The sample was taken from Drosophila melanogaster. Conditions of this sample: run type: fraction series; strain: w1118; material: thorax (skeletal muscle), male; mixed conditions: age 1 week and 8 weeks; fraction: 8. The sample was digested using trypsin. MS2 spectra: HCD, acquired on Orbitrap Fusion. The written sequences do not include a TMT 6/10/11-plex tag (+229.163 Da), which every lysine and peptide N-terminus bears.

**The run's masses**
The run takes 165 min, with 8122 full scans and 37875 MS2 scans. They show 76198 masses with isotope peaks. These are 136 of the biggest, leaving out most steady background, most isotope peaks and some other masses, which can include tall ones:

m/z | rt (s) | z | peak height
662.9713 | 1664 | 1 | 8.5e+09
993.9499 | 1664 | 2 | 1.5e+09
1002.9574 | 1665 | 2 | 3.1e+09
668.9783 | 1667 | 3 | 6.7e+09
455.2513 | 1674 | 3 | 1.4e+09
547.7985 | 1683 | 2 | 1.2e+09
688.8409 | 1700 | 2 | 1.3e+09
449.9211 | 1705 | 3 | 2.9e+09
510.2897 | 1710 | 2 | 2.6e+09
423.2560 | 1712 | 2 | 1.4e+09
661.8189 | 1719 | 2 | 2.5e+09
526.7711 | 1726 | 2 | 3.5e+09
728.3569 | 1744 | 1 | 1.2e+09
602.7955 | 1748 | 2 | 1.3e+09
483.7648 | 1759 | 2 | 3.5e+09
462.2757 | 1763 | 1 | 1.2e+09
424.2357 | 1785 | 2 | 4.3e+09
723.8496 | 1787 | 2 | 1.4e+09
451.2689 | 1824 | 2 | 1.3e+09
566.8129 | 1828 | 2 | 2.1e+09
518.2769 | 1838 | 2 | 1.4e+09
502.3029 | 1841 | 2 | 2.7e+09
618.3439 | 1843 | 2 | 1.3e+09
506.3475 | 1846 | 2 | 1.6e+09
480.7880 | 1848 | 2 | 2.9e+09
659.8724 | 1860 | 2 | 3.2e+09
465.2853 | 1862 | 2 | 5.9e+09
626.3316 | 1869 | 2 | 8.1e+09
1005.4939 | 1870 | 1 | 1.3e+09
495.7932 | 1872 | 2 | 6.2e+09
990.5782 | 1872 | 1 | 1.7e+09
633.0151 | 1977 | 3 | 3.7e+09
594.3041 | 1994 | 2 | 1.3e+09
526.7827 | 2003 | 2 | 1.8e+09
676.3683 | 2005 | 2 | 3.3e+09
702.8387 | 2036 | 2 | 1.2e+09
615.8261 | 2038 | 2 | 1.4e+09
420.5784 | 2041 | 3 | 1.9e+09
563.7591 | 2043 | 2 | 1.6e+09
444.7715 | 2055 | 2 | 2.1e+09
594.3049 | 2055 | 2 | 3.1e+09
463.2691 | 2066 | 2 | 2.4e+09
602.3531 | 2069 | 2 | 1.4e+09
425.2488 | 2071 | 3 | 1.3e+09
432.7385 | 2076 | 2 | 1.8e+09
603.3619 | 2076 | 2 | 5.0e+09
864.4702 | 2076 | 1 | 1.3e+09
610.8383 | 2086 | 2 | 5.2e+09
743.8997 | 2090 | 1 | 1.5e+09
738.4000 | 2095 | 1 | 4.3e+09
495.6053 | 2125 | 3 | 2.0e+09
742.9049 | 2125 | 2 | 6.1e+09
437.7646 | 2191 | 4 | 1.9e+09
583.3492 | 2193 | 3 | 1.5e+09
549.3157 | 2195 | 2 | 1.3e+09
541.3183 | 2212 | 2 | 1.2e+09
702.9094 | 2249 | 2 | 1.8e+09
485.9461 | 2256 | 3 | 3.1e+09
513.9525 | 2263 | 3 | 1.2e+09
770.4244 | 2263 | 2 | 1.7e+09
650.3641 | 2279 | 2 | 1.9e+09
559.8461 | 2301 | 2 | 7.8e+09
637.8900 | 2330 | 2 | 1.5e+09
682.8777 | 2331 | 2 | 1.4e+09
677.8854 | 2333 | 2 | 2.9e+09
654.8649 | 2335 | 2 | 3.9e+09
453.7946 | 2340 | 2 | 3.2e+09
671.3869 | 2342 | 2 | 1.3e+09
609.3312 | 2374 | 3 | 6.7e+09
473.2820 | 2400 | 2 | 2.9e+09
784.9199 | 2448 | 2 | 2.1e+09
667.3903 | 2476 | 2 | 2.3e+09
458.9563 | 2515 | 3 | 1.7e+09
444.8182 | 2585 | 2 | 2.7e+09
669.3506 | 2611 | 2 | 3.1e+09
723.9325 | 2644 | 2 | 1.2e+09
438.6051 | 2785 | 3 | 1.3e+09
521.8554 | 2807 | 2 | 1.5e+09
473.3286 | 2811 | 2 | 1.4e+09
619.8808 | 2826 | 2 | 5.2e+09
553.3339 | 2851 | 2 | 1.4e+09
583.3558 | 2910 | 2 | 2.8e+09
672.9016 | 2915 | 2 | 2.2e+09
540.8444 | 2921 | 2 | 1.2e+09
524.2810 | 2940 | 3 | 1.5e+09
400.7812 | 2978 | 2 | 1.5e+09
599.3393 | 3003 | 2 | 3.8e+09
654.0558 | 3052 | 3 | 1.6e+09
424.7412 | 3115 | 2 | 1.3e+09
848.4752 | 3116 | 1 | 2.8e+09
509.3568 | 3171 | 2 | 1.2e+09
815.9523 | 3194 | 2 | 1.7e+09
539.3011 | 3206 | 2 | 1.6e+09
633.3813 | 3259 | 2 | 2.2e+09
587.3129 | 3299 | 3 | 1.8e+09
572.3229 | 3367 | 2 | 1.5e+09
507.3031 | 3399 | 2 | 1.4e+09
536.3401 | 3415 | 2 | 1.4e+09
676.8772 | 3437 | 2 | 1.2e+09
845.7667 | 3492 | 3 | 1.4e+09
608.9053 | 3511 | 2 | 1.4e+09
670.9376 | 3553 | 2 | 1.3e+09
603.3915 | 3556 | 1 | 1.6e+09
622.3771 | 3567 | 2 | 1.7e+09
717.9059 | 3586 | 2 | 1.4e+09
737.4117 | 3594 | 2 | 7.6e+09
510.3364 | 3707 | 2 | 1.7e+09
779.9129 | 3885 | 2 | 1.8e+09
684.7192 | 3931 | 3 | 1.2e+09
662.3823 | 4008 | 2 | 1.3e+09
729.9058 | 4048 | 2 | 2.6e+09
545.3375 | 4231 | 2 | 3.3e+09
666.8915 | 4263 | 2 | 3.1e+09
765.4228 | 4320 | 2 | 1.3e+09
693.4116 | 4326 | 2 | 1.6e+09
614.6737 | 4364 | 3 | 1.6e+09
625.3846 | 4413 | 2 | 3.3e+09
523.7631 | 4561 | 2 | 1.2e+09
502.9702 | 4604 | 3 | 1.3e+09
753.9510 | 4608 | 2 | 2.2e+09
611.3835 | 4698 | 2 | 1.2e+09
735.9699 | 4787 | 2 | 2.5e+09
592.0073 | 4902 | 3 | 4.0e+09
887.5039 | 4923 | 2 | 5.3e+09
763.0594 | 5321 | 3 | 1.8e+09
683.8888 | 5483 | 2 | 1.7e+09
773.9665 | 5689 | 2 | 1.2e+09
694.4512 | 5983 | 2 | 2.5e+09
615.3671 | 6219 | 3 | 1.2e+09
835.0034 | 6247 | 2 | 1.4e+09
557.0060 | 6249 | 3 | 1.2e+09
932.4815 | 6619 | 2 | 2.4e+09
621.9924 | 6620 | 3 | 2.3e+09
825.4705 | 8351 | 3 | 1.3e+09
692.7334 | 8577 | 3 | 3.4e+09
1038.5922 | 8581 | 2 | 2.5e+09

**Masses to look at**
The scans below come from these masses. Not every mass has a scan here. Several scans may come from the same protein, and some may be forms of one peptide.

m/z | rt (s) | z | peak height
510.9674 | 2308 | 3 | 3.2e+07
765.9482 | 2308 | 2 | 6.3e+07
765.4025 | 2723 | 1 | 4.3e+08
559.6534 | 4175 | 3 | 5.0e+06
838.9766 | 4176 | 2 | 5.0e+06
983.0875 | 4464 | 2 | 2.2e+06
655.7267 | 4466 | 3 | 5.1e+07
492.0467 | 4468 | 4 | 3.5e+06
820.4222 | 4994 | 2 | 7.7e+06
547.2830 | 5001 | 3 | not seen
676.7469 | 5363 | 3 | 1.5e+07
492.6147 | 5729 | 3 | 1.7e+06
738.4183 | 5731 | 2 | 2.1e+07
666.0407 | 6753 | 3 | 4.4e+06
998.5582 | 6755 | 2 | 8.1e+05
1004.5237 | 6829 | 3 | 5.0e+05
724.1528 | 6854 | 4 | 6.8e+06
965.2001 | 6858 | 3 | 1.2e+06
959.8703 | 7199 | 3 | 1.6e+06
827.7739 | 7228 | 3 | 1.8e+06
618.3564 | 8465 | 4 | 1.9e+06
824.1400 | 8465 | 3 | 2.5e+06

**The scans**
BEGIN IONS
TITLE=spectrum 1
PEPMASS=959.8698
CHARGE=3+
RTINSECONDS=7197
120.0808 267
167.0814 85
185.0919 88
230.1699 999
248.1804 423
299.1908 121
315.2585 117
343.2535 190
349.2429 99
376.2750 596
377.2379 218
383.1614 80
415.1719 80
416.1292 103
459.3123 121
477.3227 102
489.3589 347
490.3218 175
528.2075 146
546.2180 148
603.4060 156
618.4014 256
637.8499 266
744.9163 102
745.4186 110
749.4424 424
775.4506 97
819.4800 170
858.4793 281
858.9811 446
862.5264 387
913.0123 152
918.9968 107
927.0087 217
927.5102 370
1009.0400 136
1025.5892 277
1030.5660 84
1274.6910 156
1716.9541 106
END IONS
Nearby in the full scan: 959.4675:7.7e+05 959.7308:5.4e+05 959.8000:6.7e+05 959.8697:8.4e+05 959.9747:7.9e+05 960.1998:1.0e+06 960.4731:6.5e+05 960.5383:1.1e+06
Top hit: FLITDRPSDITINHYIMELK
Probability: 0.99
From: PRL-1 phosphatase (PRL-1, O61722)
Ions assigned:
- imm F, 120.0808
- internal-PS-H2O, 167.0814
- internal-PS, 185.0919
- whole tag, 230.1699
- a1, 349.2429
- y1, 376.2750
- b1, 377.2379
- internal-NHY, 415.1719
- y2, 489.3589
- b2, 490.3218
- b3, 603.4060
- y3, 618.4014
- b9(2+), 637.8499
- b11(2+), 744.9163
- b11(2+) 13C, 745.4186
- y4, 749.4424
- b5, 819.4800
- b13(2+), 858.4793
- b13(2+) 13C, 858.9811
- y5, 862.5264
- b14(2+), 927.0087
- b14(2+) 13C, 927.5102
- y6, 1025.5892
- b9, 1274.6910

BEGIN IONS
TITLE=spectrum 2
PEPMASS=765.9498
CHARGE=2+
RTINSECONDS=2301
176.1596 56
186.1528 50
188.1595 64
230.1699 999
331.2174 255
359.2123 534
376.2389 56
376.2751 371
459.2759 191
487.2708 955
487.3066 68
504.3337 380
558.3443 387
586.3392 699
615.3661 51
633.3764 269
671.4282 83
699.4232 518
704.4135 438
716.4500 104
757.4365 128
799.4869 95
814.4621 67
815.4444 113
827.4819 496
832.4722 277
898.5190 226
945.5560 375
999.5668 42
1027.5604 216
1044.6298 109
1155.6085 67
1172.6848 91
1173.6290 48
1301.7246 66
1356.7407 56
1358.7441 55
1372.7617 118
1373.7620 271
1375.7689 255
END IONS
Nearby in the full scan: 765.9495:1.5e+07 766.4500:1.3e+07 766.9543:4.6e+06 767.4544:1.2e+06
Top hit: EQVLQAEQK
Probability: 0.99
From: Mitochondrial proton/calcium exchanger protein (Letm1, P91927)
Ions assigned:
- whole tag, 230.1699
- a1, 331.2174
- b1, 359.2123
- y1, 376.2751
- a2, 459.2759
- b2, 487.2708
- y2-NH3, 487.3066
- y2, 504.3337
- a3, 558.3443
- b3, 586.3392
- y3-H2O, 615.3661
- y3, 633.3764
- a4, 671.4282
- b4, 699.4232
- y4, 704.4135
- parent-NH3(2+), 757.4365
- a5, 799.4869
- y5-H2O, 814.4621
- y5-NH3, 815.4444
- b5, 827.4819
- y5, 832.4722
- b6, 898.5190
- y6, 945.5560
- a7, 999.5668
- b7, 1027.5604
- y7, 1044.6298
- y8, 1172.6848

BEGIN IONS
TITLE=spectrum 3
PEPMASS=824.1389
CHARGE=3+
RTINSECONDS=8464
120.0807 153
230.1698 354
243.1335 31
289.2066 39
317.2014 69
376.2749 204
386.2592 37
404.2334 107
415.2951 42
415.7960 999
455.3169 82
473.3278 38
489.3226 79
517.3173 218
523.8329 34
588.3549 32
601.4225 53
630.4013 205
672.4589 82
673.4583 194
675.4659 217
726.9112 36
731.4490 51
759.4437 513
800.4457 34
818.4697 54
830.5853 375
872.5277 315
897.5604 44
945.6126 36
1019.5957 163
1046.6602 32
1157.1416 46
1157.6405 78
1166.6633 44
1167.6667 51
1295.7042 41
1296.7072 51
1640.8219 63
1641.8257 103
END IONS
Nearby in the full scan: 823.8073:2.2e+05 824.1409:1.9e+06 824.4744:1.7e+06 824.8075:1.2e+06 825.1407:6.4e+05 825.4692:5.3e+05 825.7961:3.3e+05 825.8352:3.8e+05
Top hit: SSLLELFFEETDPKK
Probability: 0.99
From: Thioredoxin domain-containing protein 17 (EG:140G11.5, Q9U1K7)
Ions assigned:
- imm F, 120.0807
- whole tag, 230.1698
- internal-LE, 243.1335
- a1, 289.2066
- b1, 317.2014
- y1, 376.2749
- b2, 404.2334
- y3(2+), 415.7960
- internal-PK, 455.3169
- a3, 489.3226
- b3, 517.3173
- y5(2+), 523.8329
- y6(2+), 588.3549
- b4, 630.4013
- a5, 731.4490
- b5, 759.4437
- parent-NH3(3+), 818.4697
- y3, 830.5853
- b6, 872.5277
- y4, 945.6126
- b7, 1019.5957
- y5, 1046.6602
- b8, 1166.6633
- b8 13C, 1167.6667
- b9, 1295.7042
- b9 13C, 1296.7072
- b12, 1640.8219
- b12 13C, 1641.8257

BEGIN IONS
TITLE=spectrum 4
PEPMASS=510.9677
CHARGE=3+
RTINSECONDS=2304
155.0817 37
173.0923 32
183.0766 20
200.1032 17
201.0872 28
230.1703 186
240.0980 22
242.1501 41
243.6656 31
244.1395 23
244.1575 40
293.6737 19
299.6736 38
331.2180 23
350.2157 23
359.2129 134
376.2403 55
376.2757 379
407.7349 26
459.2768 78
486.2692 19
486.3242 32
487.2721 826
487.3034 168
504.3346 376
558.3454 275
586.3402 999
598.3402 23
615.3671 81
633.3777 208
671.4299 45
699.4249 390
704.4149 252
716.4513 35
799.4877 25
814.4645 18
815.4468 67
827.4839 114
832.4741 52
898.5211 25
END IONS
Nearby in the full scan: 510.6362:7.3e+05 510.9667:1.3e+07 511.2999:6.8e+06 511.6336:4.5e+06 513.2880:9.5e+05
Same neutral mass as scan 2, in a different charge state and at about the same time. Shared peaks include that scan's b4, b5, b6, y1, y2, y3, y4 and y5.
Top hit: EQVLQAEQK
Probability: 0.99
From: Mitochondrial proton/calcium exchanger protein (Letm1, P91927)
Ions assigned:
- internal-AE-CO, 173.0923
- internal-AE-H2O, 183.0766
- internal-QA, 200.1032
- internal-AE, 201.0872
- whole tag, 230.1703
- internal-LQ, 242.1501
- y2-NH3(2+), 244.1575
- a1, 331.2180
- b1, 359.2129
- y1, 376.2757
- y5-H2O(2+), 407.7349
- a2, 459.2768
- y2-H2O, 486.3242
- b2, 487.2721
- y2-NH3, 487.3034
- y2, 504.3346
- a3, 558.3454
- b3, 586.3402
- y3-H2O, 615.3671
- y3, 633.3777
- a4, 671.4299
- b4, 699.4249
- y4, 704.4149
- a5, 799.4877
- y5-H2O, 814.4645
- y5-NH3, 815.4468
- b5, 827.4839
- y5, 832.4741
- b6, 898.5211

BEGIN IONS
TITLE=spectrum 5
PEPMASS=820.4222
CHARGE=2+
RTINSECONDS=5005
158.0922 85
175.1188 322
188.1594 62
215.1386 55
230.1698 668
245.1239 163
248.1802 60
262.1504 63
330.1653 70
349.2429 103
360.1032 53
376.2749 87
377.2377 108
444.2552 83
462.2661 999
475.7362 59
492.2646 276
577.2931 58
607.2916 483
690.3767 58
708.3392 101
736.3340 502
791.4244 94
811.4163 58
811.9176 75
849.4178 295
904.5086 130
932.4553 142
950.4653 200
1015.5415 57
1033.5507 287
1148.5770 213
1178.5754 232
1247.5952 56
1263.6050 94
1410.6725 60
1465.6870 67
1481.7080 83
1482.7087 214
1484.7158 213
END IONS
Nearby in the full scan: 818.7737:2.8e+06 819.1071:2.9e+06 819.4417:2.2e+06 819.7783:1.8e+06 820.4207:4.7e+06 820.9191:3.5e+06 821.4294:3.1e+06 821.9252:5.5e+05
Top hit: FDDEITLDSLSR
Probability: 0.99
From: Mitochondrial proton/calcium exchanger protein (Letm1, P91927)
Ions assigned:
- y1-NH3, 158.0922
- y1, 175.1188
- internal-IT, 215.1386
- whole tag, 230.1698
- y2-NH3, 245.1239
- y2, 262.1504
- internal-TLD, 330.1653
- a1, 349.2429
- internal-DDE, 360.1032
- b1, 377.2377
- y4-H2O, 444.2552
- y4, 462.2661
- b2, 492.2646
- y5, 577.2931
- b3, 607.2916
- y6, 690.3767
- a4, 708.3392
- b4, 736.3340
- y7, 791.4244
- parent-H2O(2+), 811.4163
- parent-H2O(2+) 13C, 811.9176
- b5, 849.4178
- y8, 904.5086
- b6-H2O, 932.4553
- b6, 950.4653
- y9-H2O, 1015.5415
- y9, 1033.5507
- y10, 1148.5770
- b8, 1178.5754
- b9-H2O, 1247.5952
- y11, 1263.6050

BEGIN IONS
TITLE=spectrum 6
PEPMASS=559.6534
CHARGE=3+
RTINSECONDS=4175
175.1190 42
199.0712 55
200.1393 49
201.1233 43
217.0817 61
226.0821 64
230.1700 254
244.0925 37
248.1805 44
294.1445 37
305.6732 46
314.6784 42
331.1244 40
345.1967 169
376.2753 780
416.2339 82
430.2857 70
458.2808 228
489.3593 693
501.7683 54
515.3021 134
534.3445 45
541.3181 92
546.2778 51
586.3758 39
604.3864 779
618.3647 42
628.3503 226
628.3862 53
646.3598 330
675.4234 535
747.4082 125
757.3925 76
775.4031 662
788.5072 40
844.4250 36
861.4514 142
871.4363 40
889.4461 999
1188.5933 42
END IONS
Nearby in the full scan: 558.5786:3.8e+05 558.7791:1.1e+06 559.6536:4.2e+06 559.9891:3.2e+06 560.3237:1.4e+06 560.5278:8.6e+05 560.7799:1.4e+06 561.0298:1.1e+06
Top hit: DITSENLADIK
Probability: 0.99
From: E3 ubiquitin-protein ligase ariadne-1 (ari-1, Q94981)
Ions assigned:
- internal-SE-H2O, 199.0712
- internal-SE, 217.0817
- internal-EN-H2O, 226.0821
- whole tag, 230.1700
- internal-EN, 244.0925
- internal-SEN, 331.1244
- b1, 345.1967
- y1, 376.2753
- a2, 430.2857
- b2, 458.2808
- y2, 489.3593
- b3-H2O, 541.3181
- y3-H2O, 586.3758
- y3, 604.3864
- a4, 618.3647
- b4-H2O, 628.3503
- b4, 646.3598
- y4, 675.4234
- a5, 747.4082
- b5-H2O, 757.3925
- b5, 775.4031
- y5, 788.5072
- a6, 861.4514
- b6-H2O, 871.4363
- b6, 889.4461
- b9, 1188.5933

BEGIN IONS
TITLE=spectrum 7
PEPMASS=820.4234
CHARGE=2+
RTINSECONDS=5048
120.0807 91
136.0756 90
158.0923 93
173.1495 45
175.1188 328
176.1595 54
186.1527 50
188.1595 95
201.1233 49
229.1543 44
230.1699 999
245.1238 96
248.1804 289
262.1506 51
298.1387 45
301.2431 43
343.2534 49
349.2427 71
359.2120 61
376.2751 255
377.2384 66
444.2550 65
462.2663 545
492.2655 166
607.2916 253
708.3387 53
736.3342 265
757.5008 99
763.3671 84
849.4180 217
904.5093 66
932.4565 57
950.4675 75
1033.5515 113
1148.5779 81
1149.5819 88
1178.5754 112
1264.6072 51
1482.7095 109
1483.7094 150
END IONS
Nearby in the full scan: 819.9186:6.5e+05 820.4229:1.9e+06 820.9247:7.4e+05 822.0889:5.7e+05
The same precursor as scan 5. Recurring here: that scan's b6, b8, y1, y2, y4, y8, y9 and y10.
Top hit: FDDEITLDSLSR
Probability: 0.99
From: Mitochondrial proton/calcium exchanger protein (Letm1, P91927)
Ions assigned:
- imm F, 120.0807
- y1-NH3, 158.0923
- y1, 175.1188
- internal-SL, 201.1233
- whole tag, 230.1699
- y2-NH3, 245.1238
- y2, 262.1506
- a1, 349.2427
- b1, 377.2384
- y4-H2O, 444.2550
- y4, 462.2663
- b2, 492.2655
- b3, 607.2916
- a4, 708.3387
- b4, 736.3342
- b5, 849.4180
- y8, 904.5093
- b6-H2O, 932.4565
- b6, 950.4675
- y9, 1033.5515
- y10, 1148.5779
- y10 13C, 1149.5819
- b8, 1178.5754

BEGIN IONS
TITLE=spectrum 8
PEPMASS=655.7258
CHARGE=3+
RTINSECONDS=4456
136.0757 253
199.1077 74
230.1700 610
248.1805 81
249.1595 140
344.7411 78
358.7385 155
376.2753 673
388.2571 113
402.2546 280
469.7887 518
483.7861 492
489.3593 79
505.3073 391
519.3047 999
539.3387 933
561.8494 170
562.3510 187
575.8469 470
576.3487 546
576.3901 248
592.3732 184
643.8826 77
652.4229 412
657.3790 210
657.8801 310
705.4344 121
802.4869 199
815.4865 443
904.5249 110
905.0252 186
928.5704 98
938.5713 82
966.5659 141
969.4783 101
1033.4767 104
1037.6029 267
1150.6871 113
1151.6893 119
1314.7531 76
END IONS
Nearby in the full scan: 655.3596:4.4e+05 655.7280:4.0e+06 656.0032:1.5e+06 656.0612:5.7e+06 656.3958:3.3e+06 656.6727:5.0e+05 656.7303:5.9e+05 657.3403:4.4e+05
Top hit: KESYAIYIYK
Probability: 0.99
From: Histone H2B (His2B, P02283)
Ions assigned:
- imm Y, 136.0757
- whole tag, 230.1700
- b2(2+), 358.7385
- y1, 376.2753
- b3(2+), 402.2546
- b4(2+), 483.7861
- b5(2+), 519.3047
- y2, 539.3387
- b6(2+), 575.8469
- b6(2+) 13C, 576.3487
- y3, 652.4229
- b7(2+), 657.3790
- b7(2+) 13C, 657.8801
- y4, 815.4865
- y5, 928.5704
- a4, 938.5713
- b4, 966.5659
- b5, 1037.6029
- b6, 1150.6871
- b6 13C, 1151.6893

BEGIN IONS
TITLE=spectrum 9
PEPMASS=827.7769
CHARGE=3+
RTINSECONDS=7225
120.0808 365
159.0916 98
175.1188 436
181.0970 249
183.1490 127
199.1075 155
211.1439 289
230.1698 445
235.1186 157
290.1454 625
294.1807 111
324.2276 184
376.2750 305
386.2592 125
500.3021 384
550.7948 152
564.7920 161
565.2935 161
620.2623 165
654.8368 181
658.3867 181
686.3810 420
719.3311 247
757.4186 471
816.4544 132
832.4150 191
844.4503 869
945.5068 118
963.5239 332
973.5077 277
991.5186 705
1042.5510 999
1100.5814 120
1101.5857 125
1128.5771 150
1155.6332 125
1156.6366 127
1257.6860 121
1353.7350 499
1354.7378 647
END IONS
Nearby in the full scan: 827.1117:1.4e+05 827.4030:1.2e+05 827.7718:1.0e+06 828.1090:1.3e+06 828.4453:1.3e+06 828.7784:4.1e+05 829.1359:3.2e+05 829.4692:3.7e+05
Top hit: GVNWASFHPTLPLIVSGADDR
Probability: 0.99
From: Coatomer subunit alpha (alphaCOP, Q9W0B8)
Ions assigned:
- imm F, 120.0808
- imm W, 159.0916
- y1, 175.1188
- internal-PT-H2O, 181.0970
- internal-LP-CO, 183.1490
- internal-PT, 199.1075
- internal-LP, 211.1439
- whole tag, 230.1698
- internal-HP, 235.1186
- y2, 290.1454
- internal-LPL, 324.2276
- b2, 386.2592
- b3, 500.3021
- b8(2+), 564.7920
- b8(2+) 13C, 565.2935
- y6, 620.2623
- b10-H2O(2+), 654.8368
- a4, 658.3867
- b4, 686.3810
- y7, 719.3311
- b5, 757.4186
- b13-H2O(2+), 816.4544
- y8, 832.4150
- b6, 844.4503
- y9, 945.5068
- a7, 963.5239
- b7-H2O, 973.5077
- b7, 991.5186
- y10, 1042.5510
- a8, 1100.5814
- a8 13C, 1101.5857
- b8, 1128.5771
- y11, 1155.6332
- y11 13C, 1156.6366
- y13, 1353.7350
- y13 13C, 1354.7378

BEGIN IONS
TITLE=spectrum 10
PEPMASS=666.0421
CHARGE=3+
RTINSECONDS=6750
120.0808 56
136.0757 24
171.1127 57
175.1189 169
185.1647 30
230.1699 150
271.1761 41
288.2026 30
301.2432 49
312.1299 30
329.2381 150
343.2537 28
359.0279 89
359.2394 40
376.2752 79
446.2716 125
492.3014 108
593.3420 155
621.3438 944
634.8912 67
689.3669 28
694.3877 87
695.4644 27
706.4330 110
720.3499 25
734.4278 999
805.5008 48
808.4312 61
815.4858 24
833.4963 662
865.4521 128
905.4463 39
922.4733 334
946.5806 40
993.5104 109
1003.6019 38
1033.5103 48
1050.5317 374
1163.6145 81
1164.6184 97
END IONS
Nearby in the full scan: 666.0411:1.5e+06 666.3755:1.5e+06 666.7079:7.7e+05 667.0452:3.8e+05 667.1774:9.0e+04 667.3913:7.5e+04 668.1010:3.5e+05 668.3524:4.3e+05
Top hit: VYEIVIGAGGNTFSAIR
Probability: 0.99
From: FI19009p1 (NtR-RA, H8F4S1)
Ions assigned:
- imm F, 120.0808
- imm Y, 136.0757
- internal-IG, 171.1127
- y1, 175.1189
- whole tag, 230.1699
- y2-NH3, 271.1761
- y2, 288.2026
- a1, 301.2432
- b1, 329.2381
- y3, 359.2394
- y4, 446.2716
- b2, 492.3014
- y5, 593.3420
- b3, 621.3438
- y6, 694.3877
- a4, 706.4330
- b4, 734.4278
- a5, 805.5008
- y7, 808.4312
- b5-H2O, 815.4858
- b5, 833.4963
- y8, 865.4521
- y9-NH3, 905.4463
- y9, 922.4733
- b6, 946.5806
- y10, 993.5104
- b7, 1003.6019
- y11-NH3, 1033.5103
- y11, 1050.5317
- y12, 1163.6145
- y12 13C, 1164.6184

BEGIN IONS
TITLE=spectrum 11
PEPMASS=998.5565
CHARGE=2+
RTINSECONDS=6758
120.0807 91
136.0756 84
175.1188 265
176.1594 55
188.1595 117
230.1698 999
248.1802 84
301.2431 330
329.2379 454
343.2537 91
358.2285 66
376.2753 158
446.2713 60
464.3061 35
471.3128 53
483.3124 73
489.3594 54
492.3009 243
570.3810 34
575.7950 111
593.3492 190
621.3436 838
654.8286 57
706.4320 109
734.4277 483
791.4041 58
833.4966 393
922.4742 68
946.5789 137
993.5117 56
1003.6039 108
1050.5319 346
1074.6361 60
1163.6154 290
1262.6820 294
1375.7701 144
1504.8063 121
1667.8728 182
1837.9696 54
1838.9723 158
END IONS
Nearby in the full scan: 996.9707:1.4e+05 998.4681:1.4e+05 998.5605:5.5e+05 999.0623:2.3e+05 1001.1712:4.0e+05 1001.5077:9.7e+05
Same neutral mass as scan 10, in a different charge state and at about the same time. Shared peaks include scan 10's b6, b7, y1, y4, y9, y10, y11 and y12.
Top hit: VYEIVIGAGGNTFSAIR
Probability: 0.99
From: FI19009p1 (NtR-RA, H8F4S1)
Ions assigned:
- imm F, 120.0807
- imm Y, 136.0756
- y1, 175.1188
- whole tag, 230.1698
- a1, 301.2431
- b1, 329.2379
- y4, 446.2713
- a2, 464.3061
- b2, 492.3009
- b3, 621.3436
- a4, 706.4320
- b4, 734.4277
- y7-NH3, 791.4041
- b5, 833.4966
- y9, 922.4742
- b6, 946.5789
- y10, 993.5117
- b7, 1003.6039
- y11, 1050.5319
- b8, 1074.6361
- y12, 1163.6154
- y13, 1262.6820
- y14, 1375.7701
- y15, 1504.8063
- y16, 1667.8728

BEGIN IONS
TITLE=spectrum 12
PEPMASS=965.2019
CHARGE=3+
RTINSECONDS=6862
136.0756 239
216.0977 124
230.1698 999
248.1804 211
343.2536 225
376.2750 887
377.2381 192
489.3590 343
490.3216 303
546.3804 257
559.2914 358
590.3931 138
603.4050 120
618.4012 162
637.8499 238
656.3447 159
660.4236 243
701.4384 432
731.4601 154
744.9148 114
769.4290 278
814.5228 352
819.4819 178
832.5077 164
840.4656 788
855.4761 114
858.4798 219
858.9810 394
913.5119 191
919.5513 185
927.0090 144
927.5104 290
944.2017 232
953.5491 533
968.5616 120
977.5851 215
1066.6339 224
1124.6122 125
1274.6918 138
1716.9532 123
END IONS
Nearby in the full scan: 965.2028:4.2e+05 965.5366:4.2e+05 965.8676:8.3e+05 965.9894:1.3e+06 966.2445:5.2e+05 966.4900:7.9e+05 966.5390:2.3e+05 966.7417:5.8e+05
Against scan 1, this peptide measures about 16.00 Da heavier. The peaks in common include that scan's b9, b9(2+), b11(2+), b13(2+), b14(2+), y1, y2 and y3.
Top hit: FLITDRPSDITINHYIM[+15.9949]ELK
Probability: 0.99
From: PRL-1 phosphatase (PRL-1, O61722)
Ions assigned:
- imm Y, 136.0756
- whole tag, 230.1698
- y1, 376.2750
- b1, 377.2381
- y2, 489.3590
- b2, 490.3216
- b3, 603.4050
- y3, 618.4012
- b9(2+), 637.8499
- y4-CH4SO, 701.4384
- b11(2+), 744.9148
- y5-CH4SO, 814.5228
- b5, 819.4819
- b13(2+), 858.4798
- b13(2+) 13C, 858.9810
- b14(2+), 927.0090
- b14(2+) 13C, 927.5104
- y6-CH4SO, 977.5851
- b9, 1274.6918

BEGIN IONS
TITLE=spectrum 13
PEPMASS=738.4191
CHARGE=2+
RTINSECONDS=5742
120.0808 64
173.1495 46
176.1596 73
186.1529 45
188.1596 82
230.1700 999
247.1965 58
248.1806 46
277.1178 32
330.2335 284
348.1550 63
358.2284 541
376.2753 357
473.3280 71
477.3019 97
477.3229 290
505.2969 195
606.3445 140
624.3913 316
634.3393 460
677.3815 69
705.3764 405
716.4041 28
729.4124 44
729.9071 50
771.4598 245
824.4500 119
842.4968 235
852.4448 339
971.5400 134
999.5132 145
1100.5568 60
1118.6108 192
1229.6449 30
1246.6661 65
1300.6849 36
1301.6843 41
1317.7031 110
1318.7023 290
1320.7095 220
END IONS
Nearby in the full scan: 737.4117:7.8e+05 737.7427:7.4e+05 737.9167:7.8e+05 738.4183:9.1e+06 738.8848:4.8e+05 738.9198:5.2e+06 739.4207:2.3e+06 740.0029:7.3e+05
Top hit: QFEAFFTK
Probability: 0.99
From: Mitochondrial proton/calcium exchanger protein (Letm1, P91927)
Ions assigned:
- imm F, 120.0808
- whole tag, 230.1700
- internal-FE, 277.1178
- a1, 330.2335
- internal-FEA, 348.1550
- b1, 358.2284
- y1, 376.2753
- a2, 477.3019
- y2, 477.3229
- b2, 505.2969
- a3, 606.3445
- y3, 624.3913
- b3, 634.3393
- a4, 677.3815
- b4, 705.3764
- parent-H2O(2+), 729.4124
- parent-NH3(2+), 729.9071
- y4, 771.4598
- a5, 824.4500
- y5, 842.4968
- b5, 852.4448
- y6, 971.5400
- b6, 999.5132
- b7, 1100.5568
- y7, 1118.6108

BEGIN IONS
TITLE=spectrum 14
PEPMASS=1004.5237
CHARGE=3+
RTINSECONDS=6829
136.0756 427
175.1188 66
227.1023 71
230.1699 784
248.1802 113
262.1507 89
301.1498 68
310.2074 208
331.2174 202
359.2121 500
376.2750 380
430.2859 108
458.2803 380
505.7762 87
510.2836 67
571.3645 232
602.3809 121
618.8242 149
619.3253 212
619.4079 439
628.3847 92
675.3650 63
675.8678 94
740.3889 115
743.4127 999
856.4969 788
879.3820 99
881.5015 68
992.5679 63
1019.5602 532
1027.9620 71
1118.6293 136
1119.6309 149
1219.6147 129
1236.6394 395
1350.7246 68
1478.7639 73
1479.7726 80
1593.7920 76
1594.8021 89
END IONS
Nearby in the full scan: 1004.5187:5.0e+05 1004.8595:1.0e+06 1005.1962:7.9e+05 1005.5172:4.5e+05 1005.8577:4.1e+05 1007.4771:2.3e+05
Top hit: EVLGDLYVNSVDELPEEFDSRK
Probability: 0.99
From: Cathepsin B, isoform A (CtsB, Q9VY87)
Ions assigned:
- imm Y, 136.0756
- internal-PE, 227.1023
- whole tag, 230.1699
- internal-VNS, 301.1498
- y3(2+), 310.2074
- a1, 331.2174
- b1, 359.2121
- y1, 376.2750
- a2, 430.2859
- b2, 458.2803
- y6(2+), 505.7762
- b3, 571.3645
- y3-NH3, 602.3809
- y8(2+), 618.8242
- y8(2+) 13C, 619.3253
- y3, 619.4079
- b4, 628.3847
- y9(2+), 675.3650
- y9(2+) 13C, 675.8678
- b5, 743.4127
- b6, 856.4969
- y5, 881.5015
- b7, 1019.5602
- b8, 1118.6293
- b8 13C, 1119.6309
- y8-NH3, 1219.6147
- y8, 1236.6394
- y10, 1478.7639
- y10 13C, 1479.7726
- y11, 1593.7920
- y11 13C, 1594.8021

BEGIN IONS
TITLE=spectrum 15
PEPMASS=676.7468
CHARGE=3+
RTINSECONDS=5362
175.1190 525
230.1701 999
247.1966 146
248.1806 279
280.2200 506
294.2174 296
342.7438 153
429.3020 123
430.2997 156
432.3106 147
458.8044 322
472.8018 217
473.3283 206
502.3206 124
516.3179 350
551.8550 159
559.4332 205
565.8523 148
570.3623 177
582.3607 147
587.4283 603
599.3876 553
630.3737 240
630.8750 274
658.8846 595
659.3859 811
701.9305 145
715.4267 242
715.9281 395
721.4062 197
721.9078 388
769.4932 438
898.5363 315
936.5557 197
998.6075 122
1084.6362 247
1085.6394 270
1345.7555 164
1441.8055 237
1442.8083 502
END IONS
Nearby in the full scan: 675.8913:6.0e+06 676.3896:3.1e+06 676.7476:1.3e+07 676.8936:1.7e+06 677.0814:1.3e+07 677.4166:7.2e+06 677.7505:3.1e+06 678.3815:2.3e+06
Top hit: KPPYSVEGIPTLIR
Probability: 0.99
From: Thioredoxin domain-containing protein 17 (EG:140G11.5, Q9U1K7)
Ions assigned:
- y1, 175.1190
- whole tag, 230.1701
- b1(2+), 294.2174
- b2(2+), 342.7438
- b4(2+), 472.8018
- b5(2+), 516.3179
- a1, 559.4332
- b6(2+), 565.8523
- y5-NH3, 582.3607
- b1, 587.4283
- y5, 599.3876
- b7(2+), 630.3737
- b7(2+) 13C, 630.8750
- b8(2+), 658.8846
- b8(2+) 13C, 659.3859
- b9(2+), 715.4267
- b9(2+) 13C, 715.9281
- y13(2+), 721.4062
- y7, 769.4932
- y8, 898.5363
- y10, 1084.6362
- y10 13C, 1085.6394
- y13, 1441.8055

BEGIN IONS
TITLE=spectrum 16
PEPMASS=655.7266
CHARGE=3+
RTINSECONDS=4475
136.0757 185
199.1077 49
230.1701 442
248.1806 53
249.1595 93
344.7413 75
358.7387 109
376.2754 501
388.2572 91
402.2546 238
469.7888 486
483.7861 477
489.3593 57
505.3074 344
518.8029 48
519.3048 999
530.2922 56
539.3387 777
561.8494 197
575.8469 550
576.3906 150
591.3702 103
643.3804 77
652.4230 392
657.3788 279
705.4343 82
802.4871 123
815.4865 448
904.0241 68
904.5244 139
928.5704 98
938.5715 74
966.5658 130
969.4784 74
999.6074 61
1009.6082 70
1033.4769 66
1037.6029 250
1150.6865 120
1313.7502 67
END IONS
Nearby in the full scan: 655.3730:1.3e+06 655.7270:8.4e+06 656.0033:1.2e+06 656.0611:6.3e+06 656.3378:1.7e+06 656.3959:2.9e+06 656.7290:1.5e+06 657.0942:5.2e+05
Same precursor as scan 8 and at about the same time. Recurring here: scan 8's b6, b6(2+), b7(2+), y1, y2, y3, y4 and y5.
Top hit: KESYAIYIYK
Probability: 0.99
From: Histone H2B (His2B, P02283)
Ions assigned:
- imm Y, 136.0757
- whole tag, 230.1701
- b2(2+), 358.7387
- y1, 376.2754
- b3(2+), 402.2546
- b4(2+), 483.7861
- b5(2+), 519.3048
- y2, 539.3387
- b6(2+), 575.8469
- y3, 652.4230
- b7(2+), 657.3788
- y4, 815.4865
- y5, 928.5704
- a4, 938.5715
- b4, 966.5658
- y6, 999.6074
- a5, 1009.6082
- b5, 1037.6029
- b6, 1150.6865
- b7, 1313.7502

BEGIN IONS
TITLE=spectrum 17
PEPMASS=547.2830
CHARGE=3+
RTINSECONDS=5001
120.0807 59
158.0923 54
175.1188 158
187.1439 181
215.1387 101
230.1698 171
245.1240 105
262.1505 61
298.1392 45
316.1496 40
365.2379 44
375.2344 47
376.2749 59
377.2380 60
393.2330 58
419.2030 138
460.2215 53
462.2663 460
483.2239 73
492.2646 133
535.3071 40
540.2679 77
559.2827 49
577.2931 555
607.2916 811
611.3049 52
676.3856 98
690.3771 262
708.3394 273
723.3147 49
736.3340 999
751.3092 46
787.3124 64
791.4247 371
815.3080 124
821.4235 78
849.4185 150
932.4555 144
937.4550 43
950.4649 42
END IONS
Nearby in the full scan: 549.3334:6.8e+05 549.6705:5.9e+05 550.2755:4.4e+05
Same neutral mass as scan 5, in a different charge state and at about the same time. Recurring here: that scan's b5, b6, y1, y2, y4, y5, y6 and y7.
Top hit: FDDEITLDSLSR
Probability: 0.99
From: Mitochondrial proton/calcium exchanger protein (Letm1, P91927)
Ions assigned:
- imm F, 120.0807
- y1-NH3, 158.0923
- y1, 175.1188
- internal-IT-CO, 187.1439
- internal-IT, 215.1387
- whole tag, 230.1698
- y2-NH3, 245.1240
- y2, 262.1505
- internal-LDS-H2O, 298.1392
- internal-LDS, 316.1496
- y3, 375.2344
- b1, 377.2380
- y4, 462.2663
- b2, 492.2646
- y5-H2O, 559.2827
- y5, 577.2931
- b3, 607.2916
- y6, 690.3771
- a4, 708.3394
- b4, 736.3340
- y7, 791.4247
- a5, 821.4235
- b5, 849.4185
- b6-H2O, 932.4555
- b6, 950.4649

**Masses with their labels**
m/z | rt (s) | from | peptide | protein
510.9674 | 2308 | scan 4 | EQVLQAEQK | Letm1
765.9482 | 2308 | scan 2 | EQVLQAEQK | Letm1
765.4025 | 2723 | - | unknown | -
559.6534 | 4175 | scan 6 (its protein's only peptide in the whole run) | DITSENLADIK | ari-1 (rests on one peptide)
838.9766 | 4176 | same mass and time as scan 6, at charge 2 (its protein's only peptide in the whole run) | DITSENLADIK | ari-1 (rests on one peptide)
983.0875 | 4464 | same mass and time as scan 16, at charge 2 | KESYAIYIYK | His2B
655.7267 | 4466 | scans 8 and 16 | KESYAIYIYK | His2B
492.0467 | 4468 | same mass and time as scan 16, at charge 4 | KESYAIYIYK | His2B
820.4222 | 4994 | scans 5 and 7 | FDDEITLDSLSR | Letm1
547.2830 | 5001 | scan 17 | FDDEITLDSLSR | Letm1
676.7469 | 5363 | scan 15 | KPPYSVEGIPTLIR | EG:140G11.5
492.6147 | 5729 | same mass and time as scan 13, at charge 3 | QFEAFFTK | Letm1
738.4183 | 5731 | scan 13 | QFEAFFTK | Letm1
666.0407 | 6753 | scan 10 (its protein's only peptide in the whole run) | VYEIVIGAGGNTFSAIR | NtR-RA (rests on one peptide)
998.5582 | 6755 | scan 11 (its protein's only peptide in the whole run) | VYEIVIGAGGNTFSAIR | NtR-RA (rests on one peptide)
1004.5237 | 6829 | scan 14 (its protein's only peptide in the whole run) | EVLGDLYVNSVDELPEEFDSRK | CtsB (rests on one peptide)
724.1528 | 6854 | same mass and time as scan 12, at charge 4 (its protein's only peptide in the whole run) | FLITDRPSDITINHYIM[+15.9949]ELK | PRL-1 (rests on one peptide)
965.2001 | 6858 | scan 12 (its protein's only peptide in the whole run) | FLITDRPSDITINHYIM[+15.9949]ELK | PRL-1 (rests on one peptide)
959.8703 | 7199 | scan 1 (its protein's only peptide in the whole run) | FLITDRPSDITINHYIMELK | PRL-1 (rests on one peptide)
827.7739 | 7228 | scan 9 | GVNWASFHPTLPLIVSGADDR | alphaCOP
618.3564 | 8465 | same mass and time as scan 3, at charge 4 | SSLLELFFEETDPKK | EG:140G11.5
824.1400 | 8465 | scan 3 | SSLLELFFEETDPKK | EG:140G11.5

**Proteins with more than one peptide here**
- Scans 2, 4, 5, 7, 13 and 17: 3 peptides of Mitochondrial proton/calcium exchanger protein (Letm1, P91927). These scans cover residues 313-320, 340-351 and 824-832 of its 1013 residues.
- Scans 3 and 15: 2 peptides of Thioredoxin domain-containing protein 17 (EG:140G11.5, Q9U1K7). These scans cover residues 87-100 and 115-129 of its 135 residues.